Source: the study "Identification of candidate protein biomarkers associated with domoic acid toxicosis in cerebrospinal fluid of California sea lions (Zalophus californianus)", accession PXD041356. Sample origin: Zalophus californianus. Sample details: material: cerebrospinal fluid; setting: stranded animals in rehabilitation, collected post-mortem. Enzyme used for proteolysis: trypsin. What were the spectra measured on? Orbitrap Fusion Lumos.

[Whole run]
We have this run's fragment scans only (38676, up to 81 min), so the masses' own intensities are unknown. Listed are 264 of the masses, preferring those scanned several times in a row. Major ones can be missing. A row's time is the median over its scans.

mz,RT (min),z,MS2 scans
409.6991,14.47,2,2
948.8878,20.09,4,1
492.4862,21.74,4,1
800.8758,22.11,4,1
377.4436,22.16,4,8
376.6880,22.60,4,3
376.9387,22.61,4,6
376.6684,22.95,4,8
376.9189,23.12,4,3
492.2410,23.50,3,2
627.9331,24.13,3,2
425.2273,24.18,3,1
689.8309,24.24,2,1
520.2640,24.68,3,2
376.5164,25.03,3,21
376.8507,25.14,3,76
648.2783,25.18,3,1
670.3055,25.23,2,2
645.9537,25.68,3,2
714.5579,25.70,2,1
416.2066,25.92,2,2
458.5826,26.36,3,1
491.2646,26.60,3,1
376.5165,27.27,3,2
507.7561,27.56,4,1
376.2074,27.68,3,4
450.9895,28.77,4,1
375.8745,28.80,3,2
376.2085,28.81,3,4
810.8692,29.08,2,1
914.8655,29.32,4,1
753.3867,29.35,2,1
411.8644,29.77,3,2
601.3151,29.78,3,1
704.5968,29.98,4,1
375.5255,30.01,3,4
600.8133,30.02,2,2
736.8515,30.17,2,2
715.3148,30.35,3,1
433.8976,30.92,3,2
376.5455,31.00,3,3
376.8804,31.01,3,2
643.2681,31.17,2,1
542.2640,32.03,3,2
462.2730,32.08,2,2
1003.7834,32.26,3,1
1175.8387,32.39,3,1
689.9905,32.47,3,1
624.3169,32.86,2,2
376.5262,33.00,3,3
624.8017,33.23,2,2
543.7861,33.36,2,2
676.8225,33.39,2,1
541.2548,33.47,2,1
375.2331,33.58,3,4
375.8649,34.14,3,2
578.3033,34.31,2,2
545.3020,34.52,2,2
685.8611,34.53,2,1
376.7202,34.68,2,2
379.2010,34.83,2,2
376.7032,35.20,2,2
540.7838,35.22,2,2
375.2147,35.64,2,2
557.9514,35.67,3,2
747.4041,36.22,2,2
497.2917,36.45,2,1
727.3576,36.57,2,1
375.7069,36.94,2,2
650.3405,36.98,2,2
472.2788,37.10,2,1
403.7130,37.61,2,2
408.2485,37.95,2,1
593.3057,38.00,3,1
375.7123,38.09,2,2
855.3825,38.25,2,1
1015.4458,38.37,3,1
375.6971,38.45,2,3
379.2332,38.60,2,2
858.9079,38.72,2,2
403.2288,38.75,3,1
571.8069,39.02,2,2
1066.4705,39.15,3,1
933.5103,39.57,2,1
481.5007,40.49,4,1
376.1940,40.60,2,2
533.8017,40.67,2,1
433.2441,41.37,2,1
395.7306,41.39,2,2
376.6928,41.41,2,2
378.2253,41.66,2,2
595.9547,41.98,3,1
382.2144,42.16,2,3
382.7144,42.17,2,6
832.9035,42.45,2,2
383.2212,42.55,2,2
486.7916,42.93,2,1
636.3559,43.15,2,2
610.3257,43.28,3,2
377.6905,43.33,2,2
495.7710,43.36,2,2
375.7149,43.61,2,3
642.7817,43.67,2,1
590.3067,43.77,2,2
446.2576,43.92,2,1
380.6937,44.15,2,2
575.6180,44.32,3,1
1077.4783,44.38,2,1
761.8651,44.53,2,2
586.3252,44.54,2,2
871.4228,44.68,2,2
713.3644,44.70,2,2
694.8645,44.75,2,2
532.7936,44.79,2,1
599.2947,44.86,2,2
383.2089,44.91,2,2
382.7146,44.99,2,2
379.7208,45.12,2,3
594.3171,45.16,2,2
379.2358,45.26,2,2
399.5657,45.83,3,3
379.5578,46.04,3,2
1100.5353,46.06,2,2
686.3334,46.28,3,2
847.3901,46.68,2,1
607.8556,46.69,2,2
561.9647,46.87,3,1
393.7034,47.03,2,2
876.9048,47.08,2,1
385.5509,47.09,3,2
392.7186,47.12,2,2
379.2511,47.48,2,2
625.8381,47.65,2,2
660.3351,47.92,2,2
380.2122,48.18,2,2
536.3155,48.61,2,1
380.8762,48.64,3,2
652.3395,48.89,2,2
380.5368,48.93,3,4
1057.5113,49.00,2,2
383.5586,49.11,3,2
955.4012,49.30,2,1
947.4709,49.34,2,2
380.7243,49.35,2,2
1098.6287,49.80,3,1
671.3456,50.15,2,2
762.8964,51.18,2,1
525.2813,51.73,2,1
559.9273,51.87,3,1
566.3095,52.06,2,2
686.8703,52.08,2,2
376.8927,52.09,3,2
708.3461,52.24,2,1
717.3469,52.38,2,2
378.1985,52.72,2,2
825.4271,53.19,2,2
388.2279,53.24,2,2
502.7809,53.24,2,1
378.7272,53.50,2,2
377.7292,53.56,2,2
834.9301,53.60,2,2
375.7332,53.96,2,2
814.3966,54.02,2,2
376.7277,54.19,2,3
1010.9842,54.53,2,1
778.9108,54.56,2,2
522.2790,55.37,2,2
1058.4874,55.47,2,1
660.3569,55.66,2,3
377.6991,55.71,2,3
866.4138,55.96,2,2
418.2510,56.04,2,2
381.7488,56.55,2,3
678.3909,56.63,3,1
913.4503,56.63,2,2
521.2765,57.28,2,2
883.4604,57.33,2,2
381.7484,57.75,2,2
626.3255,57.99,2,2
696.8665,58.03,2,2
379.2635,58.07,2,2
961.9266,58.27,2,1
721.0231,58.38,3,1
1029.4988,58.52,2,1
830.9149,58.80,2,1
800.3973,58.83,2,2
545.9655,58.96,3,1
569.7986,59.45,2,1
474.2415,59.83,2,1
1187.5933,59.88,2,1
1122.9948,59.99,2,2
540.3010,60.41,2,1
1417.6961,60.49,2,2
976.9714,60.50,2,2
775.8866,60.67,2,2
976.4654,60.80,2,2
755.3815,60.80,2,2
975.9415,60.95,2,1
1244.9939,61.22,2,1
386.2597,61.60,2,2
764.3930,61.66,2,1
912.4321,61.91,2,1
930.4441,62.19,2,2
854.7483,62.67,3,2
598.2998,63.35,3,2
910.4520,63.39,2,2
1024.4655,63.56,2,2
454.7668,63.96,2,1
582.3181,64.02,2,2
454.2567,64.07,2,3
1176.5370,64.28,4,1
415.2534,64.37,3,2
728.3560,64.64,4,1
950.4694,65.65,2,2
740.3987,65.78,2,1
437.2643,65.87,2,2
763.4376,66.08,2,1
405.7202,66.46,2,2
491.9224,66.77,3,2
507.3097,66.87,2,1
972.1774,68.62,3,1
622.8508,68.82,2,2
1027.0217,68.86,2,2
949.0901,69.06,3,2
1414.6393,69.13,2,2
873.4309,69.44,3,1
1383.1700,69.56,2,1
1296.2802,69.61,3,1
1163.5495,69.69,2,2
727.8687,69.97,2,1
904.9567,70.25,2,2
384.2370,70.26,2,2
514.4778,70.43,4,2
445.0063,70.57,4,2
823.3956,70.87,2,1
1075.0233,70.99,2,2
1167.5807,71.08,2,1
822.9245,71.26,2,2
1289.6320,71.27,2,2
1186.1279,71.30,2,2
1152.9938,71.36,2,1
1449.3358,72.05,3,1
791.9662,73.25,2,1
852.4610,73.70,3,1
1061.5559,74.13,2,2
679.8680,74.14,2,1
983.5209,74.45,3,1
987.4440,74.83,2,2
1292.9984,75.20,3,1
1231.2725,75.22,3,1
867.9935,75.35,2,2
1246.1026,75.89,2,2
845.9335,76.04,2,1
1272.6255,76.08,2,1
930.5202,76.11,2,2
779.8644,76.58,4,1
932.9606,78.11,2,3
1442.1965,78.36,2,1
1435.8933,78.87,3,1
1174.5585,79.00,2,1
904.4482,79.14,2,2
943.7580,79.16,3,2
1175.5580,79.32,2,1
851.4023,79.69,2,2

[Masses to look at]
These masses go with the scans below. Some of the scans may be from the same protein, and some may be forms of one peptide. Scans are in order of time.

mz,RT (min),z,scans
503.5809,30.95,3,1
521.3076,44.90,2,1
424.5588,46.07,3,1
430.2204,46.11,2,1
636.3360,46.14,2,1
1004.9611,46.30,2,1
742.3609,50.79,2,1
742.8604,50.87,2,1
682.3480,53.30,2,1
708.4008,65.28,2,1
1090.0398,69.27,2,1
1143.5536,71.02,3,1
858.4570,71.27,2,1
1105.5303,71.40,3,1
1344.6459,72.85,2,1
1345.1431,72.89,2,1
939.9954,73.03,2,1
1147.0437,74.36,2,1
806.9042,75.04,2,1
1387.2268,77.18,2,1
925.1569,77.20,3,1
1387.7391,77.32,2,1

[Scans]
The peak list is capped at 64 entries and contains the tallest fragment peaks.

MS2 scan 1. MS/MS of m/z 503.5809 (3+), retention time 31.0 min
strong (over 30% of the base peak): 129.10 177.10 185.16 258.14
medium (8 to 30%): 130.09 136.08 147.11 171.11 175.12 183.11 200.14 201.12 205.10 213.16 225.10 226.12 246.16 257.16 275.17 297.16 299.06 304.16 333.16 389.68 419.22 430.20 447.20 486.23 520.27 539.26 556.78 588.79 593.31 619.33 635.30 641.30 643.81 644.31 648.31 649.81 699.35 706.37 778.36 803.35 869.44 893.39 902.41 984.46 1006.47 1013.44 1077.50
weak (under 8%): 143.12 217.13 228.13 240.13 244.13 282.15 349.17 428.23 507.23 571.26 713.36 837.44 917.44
Peak labels:
147.11 y1 +K
275.17 y2 +Q
641.30 y5 +HND
778.36 y6 +H
389.68 y6 2+
893.39 y7 +D
447.20 y7 2+
1006.47 y8 +L
1077.50 y9 +A
539.26 y9 2+
588.79 y10 2+ +V
205.10 b2 +GF
333.16 b3 +Q
129.10 y1-H2O
130.09 y1-NH3
257.16 y2-H2O
258.14 y2-NH3
643.81 y11-H2O 2+
644.31 y11-NH3 2+
486.23 b5-NH3
713.36 b7-H2O
177.10 a2
143.12 int(VA-CO)
171.11 int(VA)
200.14 int(QV-CO)
228.13 int(QV)
Call: GFQVALDHHNDQK (99%)
Another precursor seems to contribute: IVADKDYSVTANSK (3+, m/z 504.27): b2 213.16, y4 419.22, y5 520.27, y7 706.37, y8 869.44, y9 984.46

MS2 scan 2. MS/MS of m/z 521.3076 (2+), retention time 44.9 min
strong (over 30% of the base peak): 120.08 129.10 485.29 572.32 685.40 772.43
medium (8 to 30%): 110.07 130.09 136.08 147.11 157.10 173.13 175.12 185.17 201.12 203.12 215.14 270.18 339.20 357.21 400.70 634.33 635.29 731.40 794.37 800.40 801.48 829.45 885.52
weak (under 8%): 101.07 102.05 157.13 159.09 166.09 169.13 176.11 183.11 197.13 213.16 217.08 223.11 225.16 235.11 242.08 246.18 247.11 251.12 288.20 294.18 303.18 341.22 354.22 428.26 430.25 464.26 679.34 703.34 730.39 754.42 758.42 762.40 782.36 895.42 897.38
Peak labels:
175.12 y1 +R
428.26 y4 +GPV
485.29 y5 +G
572.32 y6 +S
685.40 y7 +I
772.43 y8 +S
885.52 y9 +I
157.10 b2 +GV
270.18 b3 +I
357.21 b4 +S
354.22 y3-NH3
754.42 y8-H2O
339.20 b4-H2O
129.10 a2
169.13 int(PV-CO)
173.13 int(IS-CO)
183.11 int(IS-H2O)
185.17 int(VI-CO)
197.13 int(PV)
201.12 int(IS)
213.16 int(VI)
Call: GVISISGGPVR (99%)

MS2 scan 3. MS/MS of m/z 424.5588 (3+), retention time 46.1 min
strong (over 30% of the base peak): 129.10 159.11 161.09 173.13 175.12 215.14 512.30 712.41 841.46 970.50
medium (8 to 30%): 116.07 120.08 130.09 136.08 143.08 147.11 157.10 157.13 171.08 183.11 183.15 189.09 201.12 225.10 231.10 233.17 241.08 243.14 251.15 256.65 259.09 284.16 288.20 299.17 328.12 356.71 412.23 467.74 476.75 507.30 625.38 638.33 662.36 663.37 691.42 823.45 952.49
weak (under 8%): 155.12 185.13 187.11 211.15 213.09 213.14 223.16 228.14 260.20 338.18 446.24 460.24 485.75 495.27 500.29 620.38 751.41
Peak labels:
175.12 y1 +R
288.20 y2 +L
213.14 y3 2+ +H
512.30 y4 +S
256.65 y4 2+
625.38 y5 +I
712.41 y6 +S
356.71 y6 2+
841.46 y7 +E
970.50 y8 +E
485.75 y8 2+
189.09 b2 +TS
495.27 y4-NH3
823.45 y7-H2O
412.23 y7-H2O 2+
952.49 y8-H2O
476.75 y8-H2O 2+
171.08 b2-H2O
284.16 b3-H2O
161.09 a2
173.13 int(SL-CO)
183.11 int(SL-H2O)
201.12 int(SL)
215.14 int(LE-CO)
223.16 int(HL-CO)
225.10 int(SH)
231.10 int(EE-CO)
241.08 int(EE-H2O)
243.14 int(LE)
251.15 int(HL)
259.09 int(EE)
338.18 int(ISH)
Call: TSLEESISHLR (99%)

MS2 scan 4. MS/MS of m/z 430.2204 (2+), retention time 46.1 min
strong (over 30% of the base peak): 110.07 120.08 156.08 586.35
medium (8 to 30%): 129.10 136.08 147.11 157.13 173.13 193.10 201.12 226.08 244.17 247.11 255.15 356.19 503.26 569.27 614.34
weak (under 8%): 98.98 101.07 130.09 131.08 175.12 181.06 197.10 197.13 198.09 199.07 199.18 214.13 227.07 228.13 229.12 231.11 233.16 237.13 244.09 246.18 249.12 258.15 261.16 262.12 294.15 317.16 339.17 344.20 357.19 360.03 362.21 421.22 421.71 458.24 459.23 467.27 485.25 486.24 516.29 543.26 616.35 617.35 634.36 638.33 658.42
Peak labels:
156.08 y1 +H
255.15 y2 +V
356.19 y3 +T
503.26 y4 +F
616.35 y5 +L
244.09 b2 +QD
237.13 y2-H2O
485.25 y4-H2O
226.08 b2-H2O
227.07 b2-NH3
339.17 b3-H2O
486.24 b4-H2O
101.07 a1
421.22 prec-H2O 2+
173.13 int(TV-CO)
201.12 int(TV)
229.12 int(DL)
231.11 int(FT-H2O)
233.16 int(LF-CO)
249.12 int(FT)
261.16 int(LF)
344.20 int(LFT-H2O)
362.21 int(LFT)
110.07 imm(H)
120.08 imm(F)
421.71 prec-H2O 2+ isotope
Call: QDLFTVH (98%)

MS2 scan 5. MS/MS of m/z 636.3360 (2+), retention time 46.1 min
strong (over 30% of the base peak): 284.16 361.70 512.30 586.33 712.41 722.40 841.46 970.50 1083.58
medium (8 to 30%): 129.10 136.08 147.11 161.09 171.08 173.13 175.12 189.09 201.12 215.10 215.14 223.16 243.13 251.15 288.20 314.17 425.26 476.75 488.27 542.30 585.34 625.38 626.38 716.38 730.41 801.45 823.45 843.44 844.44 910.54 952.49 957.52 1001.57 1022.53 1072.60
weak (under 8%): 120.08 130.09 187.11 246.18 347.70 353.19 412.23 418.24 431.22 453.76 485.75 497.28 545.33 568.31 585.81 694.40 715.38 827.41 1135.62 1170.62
The same neutral mass as scan 3, at another charge and at about the same time. Recurring here: that scan's y1, y2, y4, y5, y6, y7, y8 and y8 2+.
Peak labels:
175.12 y1 +R
288.20 y2 +L
425.26 y3 +H
512.30 y4 +S
625.38 y5 +I
712.41 y6 +S
841.46 y7 +E
970.50 y8 +E
485.75 y8 2+
1083.58 y9 +L
542.30 y9 2+
1170.62 y10 +S
585.81 y10 2+
189.09 b2 +TS
431.22 b4 +LE
694.40 y6-H2O
347.70 y6-H2O 2+
823.45 y7-H2O
412.23 y7-H2O 2+
952.49 y8-H2O
476.75 y8-H2O 2+
171.08 b2-H2O
284.16 b3-H2O
161.09 a2
173.13 int(SL-CO)
201.12 int(SL)
215.14 int(LE-CO)
223.16 int(HL-CO)
243.13 int(LE)
251.15 int(HL)
Call: TSLEESISHLR (99%)

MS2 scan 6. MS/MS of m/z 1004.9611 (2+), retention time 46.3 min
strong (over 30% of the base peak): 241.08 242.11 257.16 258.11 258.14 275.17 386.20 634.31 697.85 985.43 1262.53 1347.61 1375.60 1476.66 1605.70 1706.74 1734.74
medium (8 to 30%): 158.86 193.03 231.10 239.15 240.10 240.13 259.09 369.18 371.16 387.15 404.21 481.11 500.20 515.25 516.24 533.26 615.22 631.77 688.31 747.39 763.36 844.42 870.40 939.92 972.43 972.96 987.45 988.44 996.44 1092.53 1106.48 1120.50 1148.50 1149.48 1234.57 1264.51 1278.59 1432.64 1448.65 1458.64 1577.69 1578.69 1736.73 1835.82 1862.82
Peak labels:
275.17 y2 +QK
404.21 y3 +E
533.26 y4 +E
634.31 y5 +T
747.39 y6 +L
697.85 y11 2+
242.11 b2 +[Acetyl]-AQ
371.16 b3 +E
500.20 b4 +E
615.22 b5 +D
870.40 b7 +VR
985.43 b8 +D
1148.50 b9 +Y
1262.53 b10 +N
631.77 b10 2+
1375.60 b11 +L
688.31 b11 2+
1476.66 b12 +T
1605.70 b13 +E
1734.74 b14 +E
1862.82 b15 +Q
257.16 y2-H2O
258.14 y2-NH3
386.20 y3-H2O
515.25 y4-H2O
844.42 y7-NH3
1278.59 y10-NH3
939.92 y15-NH3 2+
1458.64 b12-H2O
1347.61 a11
1706.74 a14
996.44 prec-NH3 2+
231.10 int(TE)
240.10 int(QE-H2O)
241.08 int(EE-H2O)
258.11 int(QE)
259.09 int(EE)
387.15 int(QEE)
Call: [Acetyl]-AQEEDVRDYNLTEEQK (99%)

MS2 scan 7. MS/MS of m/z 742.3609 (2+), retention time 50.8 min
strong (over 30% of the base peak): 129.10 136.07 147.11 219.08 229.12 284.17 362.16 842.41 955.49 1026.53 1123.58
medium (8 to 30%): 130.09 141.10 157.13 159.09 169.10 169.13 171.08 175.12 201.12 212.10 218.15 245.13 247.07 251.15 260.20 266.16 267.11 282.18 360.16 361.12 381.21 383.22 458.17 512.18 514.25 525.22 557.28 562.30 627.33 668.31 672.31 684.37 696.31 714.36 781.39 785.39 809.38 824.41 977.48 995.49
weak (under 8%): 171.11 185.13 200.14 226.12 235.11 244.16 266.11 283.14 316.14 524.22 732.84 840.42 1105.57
Peak labels:
147.11 y1 +K
284.17 y2 +H
557.28 y4 +C[Carbamidomethyl]L
672.31 y5 +D
785.39 y6 +I
842.41 y7 +G
955.49 y8 +L
1026.53 y9 +A
1123.58 y10 +P
562.30 y10 2+
247.07 b2 +DM
361.12 b3 +N
458.17 b4 +P
129.10 y1-H2O
130.09 y1-NH3
266.16 y2-H2O
824.41 y7-H2O
1105.57 y10-H2O
512.18 b5-NH3
219.08 a2
141.10 int(PA-CO)
157.13 int(AL-CO)
169.10 int(PA)
171.11 int(LG)
185.13 int(AL)
201.12 int(ID-CO)
212.10 int(NP)
229.12 int(ID)
251.15 int(LH)
282.18 int(PAL)
Call: DMNPALGIDC[Carbamidomethyl]LHK (99%)

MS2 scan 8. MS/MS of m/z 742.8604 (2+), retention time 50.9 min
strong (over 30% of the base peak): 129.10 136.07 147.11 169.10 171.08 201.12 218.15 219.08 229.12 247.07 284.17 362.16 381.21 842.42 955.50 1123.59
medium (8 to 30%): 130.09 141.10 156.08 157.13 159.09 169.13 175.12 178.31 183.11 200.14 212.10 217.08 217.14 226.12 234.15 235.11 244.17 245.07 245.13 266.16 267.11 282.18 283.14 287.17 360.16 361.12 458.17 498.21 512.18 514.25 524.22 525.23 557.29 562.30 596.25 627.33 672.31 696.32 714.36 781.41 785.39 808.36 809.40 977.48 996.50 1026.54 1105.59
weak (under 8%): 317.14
Peak labels:
147.11 y1 +K
284.17 y2 +H
557.29 y4 +C[Carbamidomethyl]L
672.31 y5 +D
785.39 y6 +I
842.42 y7 +G
955.50 y8 +L
1026.54 y9 +A
1123.59 y10 +P
562.30 y10 2+
247.07 b2 +DM
361.12 b3 +N
458.17 b4 +P
129.10 y1-H2O
130.09 y1-NH3
266.16 y2-H2O
512.18 b5-NH3
219.08 a2
141.10 int(PA-CO)
169.10 int(PA)
201.12 int(ID-CO)
212.10 int(NP)
229.12 int(ID)
282.18 int(PAL)
283.14 int(NPA)
Call: DMNPALGIDC[Carbamidomethyl]LHK via the M+1 peak (99%)

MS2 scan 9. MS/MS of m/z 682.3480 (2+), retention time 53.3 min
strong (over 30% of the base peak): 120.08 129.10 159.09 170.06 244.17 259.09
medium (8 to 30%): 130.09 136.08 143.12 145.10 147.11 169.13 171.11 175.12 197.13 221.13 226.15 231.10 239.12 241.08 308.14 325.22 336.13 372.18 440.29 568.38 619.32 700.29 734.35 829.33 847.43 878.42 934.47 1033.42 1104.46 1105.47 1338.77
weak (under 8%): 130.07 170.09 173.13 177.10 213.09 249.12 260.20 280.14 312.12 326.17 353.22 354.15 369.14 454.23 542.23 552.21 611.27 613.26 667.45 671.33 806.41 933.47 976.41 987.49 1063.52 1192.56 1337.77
Peak labels:
147.11 y1 +K
611.27 y5
878.42 y8 +PVA
259.09 b2 +EE
372.18 b3 +I
129.10 y1-H2O
130.09 y1-NH3
241.08 b2-H2O
231.10 a2
136.08 imm(Y)
Call: EEIIPVAADYDK via the M+1 peak (80%)

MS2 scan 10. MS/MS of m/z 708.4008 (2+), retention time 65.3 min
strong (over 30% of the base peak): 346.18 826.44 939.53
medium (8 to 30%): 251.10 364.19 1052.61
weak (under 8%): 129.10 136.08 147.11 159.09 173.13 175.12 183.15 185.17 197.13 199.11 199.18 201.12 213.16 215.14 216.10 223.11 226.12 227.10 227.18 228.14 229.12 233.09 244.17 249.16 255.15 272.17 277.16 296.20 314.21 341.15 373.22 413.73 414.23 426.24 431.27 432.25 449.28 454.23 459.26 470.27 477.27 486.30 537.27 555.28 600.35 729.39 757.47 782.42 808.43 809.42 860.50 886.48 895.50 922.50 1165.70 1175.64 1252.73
Peak labels:
175.12 y1 +R
272.17 y2 +P
373.22 y3 +T
486.30 y4 +L
600.35 y5 +N
729.39 y6 +E
826.44 y7 +P
413.73 y7 2+
939.53 y8 +I
470.27 y8 2+
1052.61 y9 +I
1165.70 y10 +I
1252.73 y11 +S
251.10 b2 +YS
364.19 b3 +I
477.27 b4 +I
255.15 y2-NH3
808.43 y7-H2O
809.42 y7-NH3
922.50 y8-NH3
233.09 b2-H2O
346.18 b3-H2O
459.26 b4-H2O
223.11 a2
449.28 a4
173.13 int(SI-CO)
197.13 int(LT-H2O)
199.11 int(TP)
199.18 int(II-CO)
201.12 int(SI)
215.14 int(LT)
227.10 int(PE)
227.18 int(II)
228.14 int(NL)
296.20 int(SII-H2O)
314.21 int(SII)
341.15 int(PEN)
426.24 int(NLTP)
454.23 int(IPEN)
555.28 int(PENLT)
136.08 imm(Y)
Call: YSIIIPENLTPR (99%)

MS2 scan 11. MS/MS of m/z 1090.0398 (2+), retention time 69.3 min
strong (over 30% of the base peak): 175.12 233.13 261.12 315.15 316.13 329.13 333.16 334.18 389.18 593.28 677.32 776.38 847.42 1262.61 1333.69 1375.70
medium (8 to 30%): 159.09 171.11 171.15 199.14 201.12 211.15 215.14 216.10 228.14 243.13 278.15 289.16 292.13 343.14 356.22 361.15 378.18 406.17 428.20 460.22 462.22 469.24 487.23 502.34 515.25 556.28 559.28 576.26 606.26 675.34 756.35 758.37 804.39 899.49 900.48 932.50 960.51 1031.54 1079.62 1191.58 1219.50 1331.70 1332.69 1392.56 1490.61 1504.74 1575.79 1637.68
Peak labels:
462.22 y4
677.32 y6 +SQ
776.38 y7 +V
847.42 y8 +A
960.51 y9 +L
1031.54 y10 +A
1191.58 y11 +C[Carbamidomethyl]
1262.61 y12 +A
1375.70 y13 +I
1504.74 y14 +E
1575.79 y15 +A
199.14 b2 +VV
804.39 b9
1332.69 b14
758.37 y7-H2O
171.15 a2
1333.69 b14 isotope
Call: VVYGGGAAEIAC[Carbamidomethyl]ALAVSQEADK (99%)

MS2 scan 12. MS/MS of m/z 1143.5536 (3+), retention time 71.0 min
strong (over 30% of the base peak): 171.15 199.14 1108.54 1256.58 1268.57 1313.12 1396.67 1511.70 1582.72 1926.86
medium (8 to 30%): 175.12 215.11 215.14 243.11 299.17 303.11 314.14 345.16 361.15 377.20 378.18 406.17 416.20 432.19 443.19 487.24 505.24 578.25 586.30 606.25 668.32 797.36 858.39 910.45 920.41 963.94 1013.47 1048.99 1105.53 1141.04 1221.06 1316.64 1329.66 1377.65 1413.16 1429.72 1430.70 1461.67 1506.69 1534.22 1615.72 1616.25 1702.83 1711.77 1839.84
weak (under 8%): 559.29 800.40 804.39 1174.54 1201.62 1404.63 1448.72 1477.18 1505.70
Relative to scan 11, the neutral mass is about 1249.57 Da heavier. Recurring here: scan 11's b2 and b9. Moved by the same mass: that scan's y4 to 1711.77 (y14 here), y6 to 1926.86 (y16 here).
Peak labels:
175.12 y1 +R
377.20 y3 +AM
668.32 y5 +QY
797.36 y6 +E
910.45 y7 +L
1108.54 y9 +PT
1268.57 y10 +C[Carbamidomethyl]
1396.67 y11 +K
1511.70 y12 +D
1582.72 y13 +A
1711.77 y14 +E
1839.84 y15 +Q
920.41 y15 2+
1926.86 y16 +S
963.94 y16 2+
1013.47 y17 2+ +V
1048.99 y18 2+ +A
1105.53 y19 2+ +L
1141.04 y20 2+ +A
1221.06 y21 2+ +C[Carbamidomethyl]
1256.58 y22 2+ +A
1313.12 y23 2+ +I
1377.65 y24 2+ +E
1413.16 y25 2+ +A
1477.18 y27 2+ +GA
1505.70 y28 2+ +G
1534.22 y29 2+ +G
199.14 b2 +VV
804.39 b9
1316.64 b26 2+
586.30 b7-H2O
171.15 a2
215.14 int(TL)
243.11 int(GGGA)
303.11 int(AC[Carbamidomethyl]A)
345.16 int(IAC[Carbamidomethyl])
416.20 int(IAC[Carbamidomethyl]A)
487.24 int(KC[Carbamidomethyl]PT)
Call: VVYGGGAAEIAC[Carbamidomethyl]ALAVSQEADKC[Carbamidomethyl]PTLEQYAMR (99%)

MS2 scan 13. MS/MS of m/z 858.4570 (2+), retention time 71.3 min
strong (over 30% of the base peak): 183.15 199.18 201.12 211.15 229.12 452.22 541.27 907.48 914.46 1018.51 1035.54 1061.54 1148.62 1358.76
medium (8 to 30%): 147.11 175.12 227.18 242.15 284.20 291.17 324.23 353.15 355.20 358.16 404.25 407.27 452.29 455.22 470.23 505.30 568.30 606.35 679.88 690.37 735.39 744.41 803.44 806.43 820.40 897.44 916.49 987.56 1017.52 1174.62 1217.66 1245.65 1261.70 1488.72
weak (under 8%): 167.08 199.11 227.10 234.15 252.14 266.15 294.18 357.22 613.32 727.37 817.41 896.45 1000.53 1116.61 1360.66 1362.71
Peak labels:
147.11 y1 +K
234.15 y2 +S
291.17 y3 +G
404.25 y4 +L
505.30 y5 +T
606.35 y6 +T
735.39 y7 +E
806.43 y8 +A
907.48 y9 +T
1035.54 y10 +Q
1148.62 y11 +I
1261.70 y12 +L
1358.76 y13 +P
679.88 y13 2+
744.41 y14 2+ +E
229.12 b2 +DI
358.16 b3 +E
455.22 b4 +P
568.30 b5 +L
1017.52 y10-H2O
1018.51 y10-NH3
201.12 a2
183.15 int(PL-CO)
199.11 int(EP-CO)
199.18 int(LI-CO)
211.15 int(PL)
227.10 int(EP)
227.18 int(LI)
242.15 int(IQ)
324.23 int(PLI)
452.29 int(PLIQ)
Call: DIEPLIQTAETTLGSK (99%)

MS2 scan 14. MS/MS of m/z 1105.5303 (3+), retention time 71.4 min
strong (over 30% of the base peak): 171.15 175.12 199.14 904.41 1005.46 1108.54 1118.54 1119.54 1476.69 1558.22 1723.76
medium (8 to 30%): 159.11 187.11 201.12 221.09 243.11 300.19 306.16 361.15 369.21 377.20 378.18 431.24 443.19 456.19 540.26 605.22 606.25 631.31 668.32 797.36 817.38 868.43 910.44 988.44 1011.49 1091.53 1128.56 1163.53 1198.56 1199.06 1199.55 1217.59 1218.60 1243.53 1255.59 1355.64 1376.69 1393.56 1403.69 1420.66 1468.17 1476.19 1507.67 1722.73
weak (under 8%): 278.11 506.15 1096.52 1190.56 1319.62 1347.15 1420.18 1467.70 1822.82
Relative to scan 12, this peptide measures about 114.07 Da lighter. The peaks in common include scan 12's b2, y1, y3, y5, y6, y7 and y9. Moved by the same mass, divided by the ion's charge: that scan's y22 2+ to 1199.55, y27 2+ to 1420.18.
Peak labels:
175.12 y1 +R
306.16 y2 +M
377.20 y3 +A
540.26 y4 +Y
668.32 y5 +Q
797.36 y6 +E
910.44 y7 +L
1011.49 y8 +T
1108.54 y9 +P
1199.55 y22 2+
1420.18 y27 2+
199.14 b2 +VV
1091.53 b12
1190.56 y22-H2O 2+
1347.15 y25-H2O 2+
171.15 a2
243.11 int(GGGA)
278.11 int(YGG)
Call: VVYGGGAAEIACALAVSQEADKCPTLEQYAMR (90%)

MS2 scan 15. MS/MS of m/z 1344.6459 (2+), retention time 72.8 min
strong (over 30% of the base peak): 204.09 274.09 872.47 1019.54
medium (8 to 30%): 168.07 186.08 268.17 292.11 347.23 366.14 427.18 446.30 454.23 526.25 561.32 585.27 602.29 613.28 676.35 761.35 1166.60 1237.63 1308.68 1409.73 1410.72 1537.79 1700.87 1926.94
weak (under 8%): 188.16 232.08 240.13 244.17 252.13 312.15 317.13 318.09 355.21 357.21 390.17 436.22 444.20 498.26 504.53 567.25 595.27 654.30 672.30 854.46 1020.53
Peak labels:
347.23 y3 +SIK
446.30 y4 +V
561.32 y5 +D
676.35 y6 +D
872.47 y8 +PV
1019.54 y9 +F
1166.60 y10 +F
1237.63 y11 +A
1308.68 y12 +A
1409.73 y13 +T
1537.79 y15 +GA
1700.87 y16 +Y
1926.94 y18 +PE
357.21 b4
602.29 b6 +NM
854.46 y8-H2O
268.17 b3-H2O
454.23 b5-NH3
585.27 b6-NH3
312.15 int(PVD)
317.13 int(ANM)
390.17 int(PEY)
427.18 int(PVDD)
526.25 int(PVDDV)
613.28 int(PVDDVS)
Call: ATIANMC[Carbamidomethyl]PEYGATAAFFPVDDVSIK (99%)

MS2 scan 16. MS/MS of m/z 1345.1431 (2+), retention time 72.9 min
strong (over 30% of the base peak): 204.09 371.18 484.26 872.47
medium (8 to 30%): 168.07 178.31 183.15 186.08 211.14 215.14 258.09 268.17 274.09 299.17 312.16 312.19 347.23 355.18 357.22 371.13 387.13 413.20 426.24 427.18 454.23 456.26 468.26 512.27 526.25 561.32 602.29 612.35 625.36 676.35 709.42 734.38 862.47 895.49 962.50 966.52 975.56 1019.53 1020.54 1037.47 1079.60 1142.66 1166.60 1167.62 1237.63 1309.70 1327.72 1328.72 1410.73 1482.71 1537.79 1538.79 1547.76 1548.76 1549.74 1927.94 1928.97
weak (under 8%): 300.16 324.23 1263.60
Peak labels:
347.23 y3 +SIK
561.32 y5 +DV
676.35 y6 +D
872.47 y8 +PV
1019.53 y9 +F
1166.60 y10 +F
1237.63 y11 +A
1537.79 y15
357.22 b4
602.29 b6 +NM
268.17 b3-H2O
454.23 b5-NH3
299.17 int(IAN)
312.16 int(PVD)
387.13 int(C[Carbamidomethyl]PE)
427.18 int(PVDD)
526.25 int(PVDDV)
1020.54 y9 isotope
1538.79 y15 isotope
Call: ATIANMC[Carbamidomethyl]PEYGATAAFFPVDDVSIK via the M+1 peak (90%)

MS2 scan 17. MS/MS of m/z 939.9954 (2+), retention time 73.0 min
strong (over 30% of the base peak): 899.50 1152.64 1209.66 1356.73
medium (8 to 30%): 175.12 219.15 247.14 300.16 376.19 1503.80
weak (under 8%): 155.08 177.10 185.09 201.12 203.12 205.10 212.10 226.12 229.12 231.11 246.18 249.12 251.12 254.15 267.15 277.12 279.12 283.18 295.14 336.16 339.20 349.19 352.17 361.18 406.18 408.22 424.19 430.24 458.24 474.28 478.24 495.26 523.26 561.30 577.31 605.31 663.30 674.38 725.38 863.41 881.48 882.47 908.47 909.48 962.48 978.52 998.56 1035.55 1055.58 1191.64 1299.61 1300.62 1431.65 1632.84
Peak labels:
175.12 y1 +R
361.18 y3 +AD
561.30 y5 +SI
674.38 y6 +L
899.50 y8 +PQ
998.56 y9 +V
1055.58 y10 +G
1152.64 y11 +P
1209.66 y12 +G
1356.73 y13 +F
1503.80 y14 +F
1632.84 y15 +E
247.14 b2 +FV
376.19 b3 +E
523.26 b4 +F
881.48 y8-H2O
882.47 y8-NH3
1191.64 y12-H2O
863.41 b8-H2O
962.48 b9-H2O
219.15 a2
495.26 a4
155.08 int(GP)
177.10 int(FG-CO)
201.12 int(LS)
205.10 int(FG)
212.10 int(GPG)
226.12 int(PQ)
229.12 int(VE)
249.12 int(EF-CO)
254.15 int(PGV)
267.15 int(FF-CO)
277.12 int(EF)
295.14 int(FF)
300.16 int(IAD)
339.20 int(PQL)
352.17 int(FFG)
406.18 int(EFF-H2O)
424.19 int(EFF)
Call: FVEFFGPGVPQLSIADR (99%)

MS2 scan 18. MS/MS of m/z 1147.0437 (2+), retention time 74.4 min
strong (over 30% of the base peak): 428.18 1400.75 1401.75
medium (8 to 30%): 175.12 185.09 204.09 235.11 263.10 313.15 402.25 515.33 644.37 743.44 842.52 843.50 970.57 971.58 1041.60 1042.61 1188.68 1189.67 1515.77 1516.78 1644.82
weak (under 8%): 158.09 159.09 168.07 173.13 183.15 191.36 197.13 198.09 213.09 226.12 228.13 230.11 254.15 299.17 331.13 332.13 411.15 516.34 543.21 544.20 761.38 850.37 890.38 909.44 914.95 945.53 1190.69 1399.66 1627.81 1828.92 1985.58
Peak labels:
175.12 y1 +R
402.25 y3 +NL
515.33 y4 +L
644.37 y5 +E
743.44 y6 +V
842.52 y7 +V
970.57 y8 +Q
1041.60 y9 +A
1188.68 y10 +F
1400.75 y12 +PD
1515.77 y13 +D
1644.82 y14 +Q[Deamidated]
1828.92 y16 +PS
914.95 y16 2+
263.10 b2 +DF
158.09 y1-NH3
1627.81 y14-NH3
332.13 b3-H2O
544.20 b5-H2O
235.11 a2
185.09 int(PS)
213.09 int(DP)
228.13 int(QV)
299.17 int(AQV)
1401.75 y12 isotope
Call: DFSDPSQ[Deamidated]DPDFAQVVELNLR (80%); or DFSDPSQDPDFAQVVELNLR via the M+1 peak (10%)

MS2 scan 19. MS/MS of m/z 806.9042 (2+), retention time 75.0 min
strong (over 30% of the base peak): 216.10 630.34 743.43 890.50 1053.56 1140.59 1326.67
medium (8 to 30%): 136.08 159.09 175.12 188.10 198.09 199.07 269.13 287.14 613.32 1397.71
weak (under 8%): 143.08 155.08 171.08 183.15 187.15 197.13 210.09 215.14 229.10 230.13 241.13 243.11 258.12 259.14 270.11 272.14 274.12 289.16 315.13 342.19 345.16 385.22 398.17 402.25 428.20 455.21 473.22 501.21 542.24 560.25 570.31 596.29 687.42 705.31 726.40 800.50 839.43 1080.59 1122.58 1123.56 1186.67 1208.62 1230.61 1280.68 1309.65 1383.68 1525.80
Peak labels:
175.12 y1 +R
289.16 y2 +N
402.25 y3 +L
630.34 y5 +PM
743.43 y6 +L
890.50 y7 +F
1053.56 y8 +Y
1140.59 y9 +S
1326.67 y10 +W
1397.71 y11 +A
216.10 b2 +NT
287.14 b3 +A
473.22 b4 +W
560.25 b5 +S
272.14 y2-NH3
385.22 y3-NH3
613.32 y5-NH3
726.40 y6-NH3
1122.58 y9-H2O
1123.56 y9-NH3
1309.65 y10-NH3
198.09 b2-H2O
199.07 b2-NH3
269.13 b3-H2O
270.11 b3-NH3
542.24 b5-H2O
705.31 b6-H2O
188.10 a2
259.14 a3
229.10 int(PM)
230.13 int(AW-CO)
258.12 int(AW)
274.12 int(WS)
342.19 int(LPM)
345.16 int(AWS)
398.17 int(SYF)
136.08 imm(Y)
159.09 imm(W)
Call: NTAWSYFLPMLNR (99%)

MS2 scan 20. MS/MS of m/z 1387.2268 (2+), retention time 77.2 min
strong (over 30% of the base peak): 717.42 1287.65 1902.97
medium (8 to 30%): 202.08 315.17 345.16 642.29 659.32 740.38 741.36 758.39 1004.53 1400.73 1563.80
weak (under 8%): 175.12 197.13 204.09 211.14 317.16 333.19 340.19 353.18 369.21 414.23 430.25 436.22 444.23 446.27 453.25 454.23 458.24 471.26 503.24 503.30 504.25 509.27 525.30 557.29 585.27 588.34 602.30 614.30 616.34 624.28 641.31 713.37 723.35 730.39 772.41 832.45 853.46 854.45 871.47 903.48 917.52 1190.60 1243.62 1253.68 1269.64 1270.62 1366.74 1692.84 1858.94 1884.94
Peak labels:
175.12 y1 +R
333.19 y3 +TG
446.27 y4 +L
503.30 y5 +G
717.42 y7 +TL
832.45 y8 +D
903.48 y9 +A
1004.53 y10 +T
1190.60 y12 +GE
1287.65 y13 +P
1400.73 y14 +L
1563.80 y15 +Y
1692.84 y16 +E
1902.97 y18 +PL
202.08 b2 +SN
315.17 b3 +L
414.23 b4 +V
471.26 b5 +G
602.30 b6 +M
659.32 b7 +G
758.39 b8 +V
871.47 b9 +I
1269.64 y13-H2O
1270.62 y13-NH3
453.25 b5-H2O
454.23 b5-NH3
585.27 b6-NH3
641.31 b7-H2O
642.29 b7-NH3
740.38 b8-H2O
741.36 b8-NH3
853.46 b9-H2O
854.45 b9-NH3
730.39 a8
211.14 int(IP)
340.19 int(PLE)
345.16 int(VGMG)
Call: SNLVGMGVIPLEYLPGETADTLGLTGR (99%)

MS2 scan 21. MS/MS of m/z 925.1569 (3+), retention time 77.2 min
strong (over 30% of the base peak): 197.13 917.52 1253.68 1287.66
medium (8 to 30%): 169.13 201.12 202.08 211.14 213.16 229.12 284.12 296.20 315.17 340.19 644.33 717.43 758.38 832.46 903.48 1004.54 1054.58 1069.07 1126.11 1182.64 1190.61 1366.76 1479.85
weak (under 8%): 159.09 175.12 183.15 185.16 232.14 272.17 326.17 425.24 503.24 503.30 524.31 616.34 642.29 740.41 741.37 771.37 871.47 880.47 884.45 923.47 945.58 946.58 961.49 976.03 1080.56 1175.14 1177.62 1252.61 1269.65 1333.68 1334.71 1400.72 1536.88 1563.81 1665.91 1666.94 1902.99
The same neutral mass as scan 20, in a different charge state and at about the same time. Shared peaks include scan 20's y8, y9, y10, y12, y13, y14, y15 and y18.
Peak labels:
175.12 y1 +R
232.14 y2 +G
503.30 y5 +GLT
717.43 y7 +TL
832.46 y8 +D
903.48 y9 +A
1004.54 y10 +T
1190.61 y12 +GE
1287.66 y13 +P
644.33 y13 2+
1400.72 y14 +L
1563.81 y15 +Y
1902.99 y18 +PLE
202.08 b2 +SN
315.17 b3 +L
758.38 b8
871.47 b9 +I
1269.65 y13-H2O
1334.71 y26-H2O 2+
642.29 b7-NH3
741.37 b8-NH3
284.12 int(PGE)
340.19 int(PLE)
Call: SNLVGMGVIPLEYLPGETADTLGLTGR (99%)

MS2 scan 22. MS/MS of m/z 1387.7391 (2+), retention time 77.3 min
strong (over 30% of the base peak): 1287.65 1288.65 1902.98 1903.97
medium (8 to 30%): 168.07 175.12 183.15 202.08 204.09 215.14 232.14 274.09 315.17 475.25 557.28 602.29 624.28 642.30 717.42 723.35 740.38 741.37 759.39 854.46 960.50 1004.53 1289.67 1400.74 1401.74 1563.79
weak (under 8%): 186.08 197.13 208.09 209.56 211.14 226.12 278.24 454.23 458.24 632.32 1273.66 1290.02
Peak labels:
175.12 y1 +R
232.14 y2 +G
717.42 y7
1004.53 y10 +TAD
1287.65 y13 +PGE
1400.74 y14 +L
1563.79 y15 +Y
1902.98 y18 +PLE
202.08 b2 +SN
315.17 b3 +L
602.29 b6 +VGM
454.23 b5-NH3
642.30 b7-NH3
740.38 b8-H2O
183.15 int(IP-CO)
197.13 int(TL-H2O)
211.14 int(IP)
215.14 int(TL)
741.37 b8-H2O isotope
1288.65 y13 isotope
1401.74 y14 isotope
1903.97 y18 isotope
Call: SNLVGMGVIPLEYLPGETADTLGLTGR via the M+1 peak (90%)

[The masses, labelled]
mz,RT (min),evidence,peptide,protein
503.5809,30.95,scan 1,GFQVALDHHNDQK,ACO1
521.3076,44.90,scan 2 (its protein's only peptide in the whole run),GVISISGGPVR,COCH (rests on one peptide)
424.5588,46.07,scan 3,TSLEESISHLR,APOO
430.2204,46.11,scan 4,QDLFTVH,ATP6V1H
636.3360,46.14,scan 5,TSLEESISHLR,APOO
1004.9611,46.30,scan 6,[Acetyl]-AQEEDVRDYNLTEEQK,ZBTB8OS
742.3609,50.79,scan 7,DMNPALGIDC[Carbamidomethyl]LHK,CCT5
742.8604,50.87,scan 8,DMNPALGIDC[Carbamidomethyl]LHK via the M+1 peak,CCT5
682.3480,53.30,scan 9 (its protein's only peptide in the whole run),EEIIPVAADYDK via the M+1 peak (uncertain),"ACADM, if the peptide is right (rests on one peptide)"
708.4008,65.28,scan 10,YSIIIPENLTPR,ACO1
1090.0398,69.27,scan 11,VVYGGGAAEIAC[Carbamidomethyl]ALAVSQEADK,CCT5
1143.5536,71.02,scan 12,VVYGGGAAEIAC[Carbamidomethyl]ALAVSQEADKC[Carbamidomethyl]PTLEQYAMR,CCT5
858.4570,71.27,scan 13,DIEPLIQTAETTLGSK,CCT5
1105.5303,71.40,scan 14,VVYGGGAAEIACALAVSQEADKCPTLEQYAMR,CCT5
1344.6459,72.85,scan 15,ATIANMC[Carbamidomethyl]PEYGATAAFFPVDDVSIK,ACO1
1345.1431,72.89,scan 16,ATIANMC[Carbamidomethyl]PEYGATAAFFPVDDVSIK via the M+1 peak,ACO1
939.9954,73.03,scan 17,FVEFFGPGVPQLSIADR,ACO1
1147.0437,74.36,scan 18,DFSDPSQ[Deamidated]DPDFAQVVELNLR (uncertain),ACO1
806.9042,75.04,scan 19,NTAWSYFLPMLNR,ATP6V1H
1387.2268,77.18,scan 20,SNLVGMGVIPLEYLPGETADTLGLTGR,ACO1
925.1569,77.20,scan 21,SNLVGMGVIPLEYLPGETADTLGLTGR,ACO1
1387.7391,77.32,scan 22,SNLVGMGVIPLEYLPGETADTLGLTGR via the M+1 peak,ACO1

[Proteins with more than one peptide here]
- Scans 1, 10, 15, 16, 17, 18, 20, 21 and 22: 6 peptides of Cytoplasmic aconitate hydratase (ACO1, A0A6J2EX75). These scans cover residues 277-318, 345-364, 401-413, 806-832 and 835-846 of its 889 residues.
- Scans 4 and 19: 2 peptides of V-type proton ATPase subunit H (ATP6V1H, A0A6J2EBQ1). These scans cover residues 120-139 of its 483 residues.
- Scans 7, 8, 11, 12, 13 and 14: 4 peptides of T-complex protein 1 subunit epsilon (CCT5, A0A6J2E317). These scans cover residues 161-176, 418-449 and 484-496 of its 541 residues.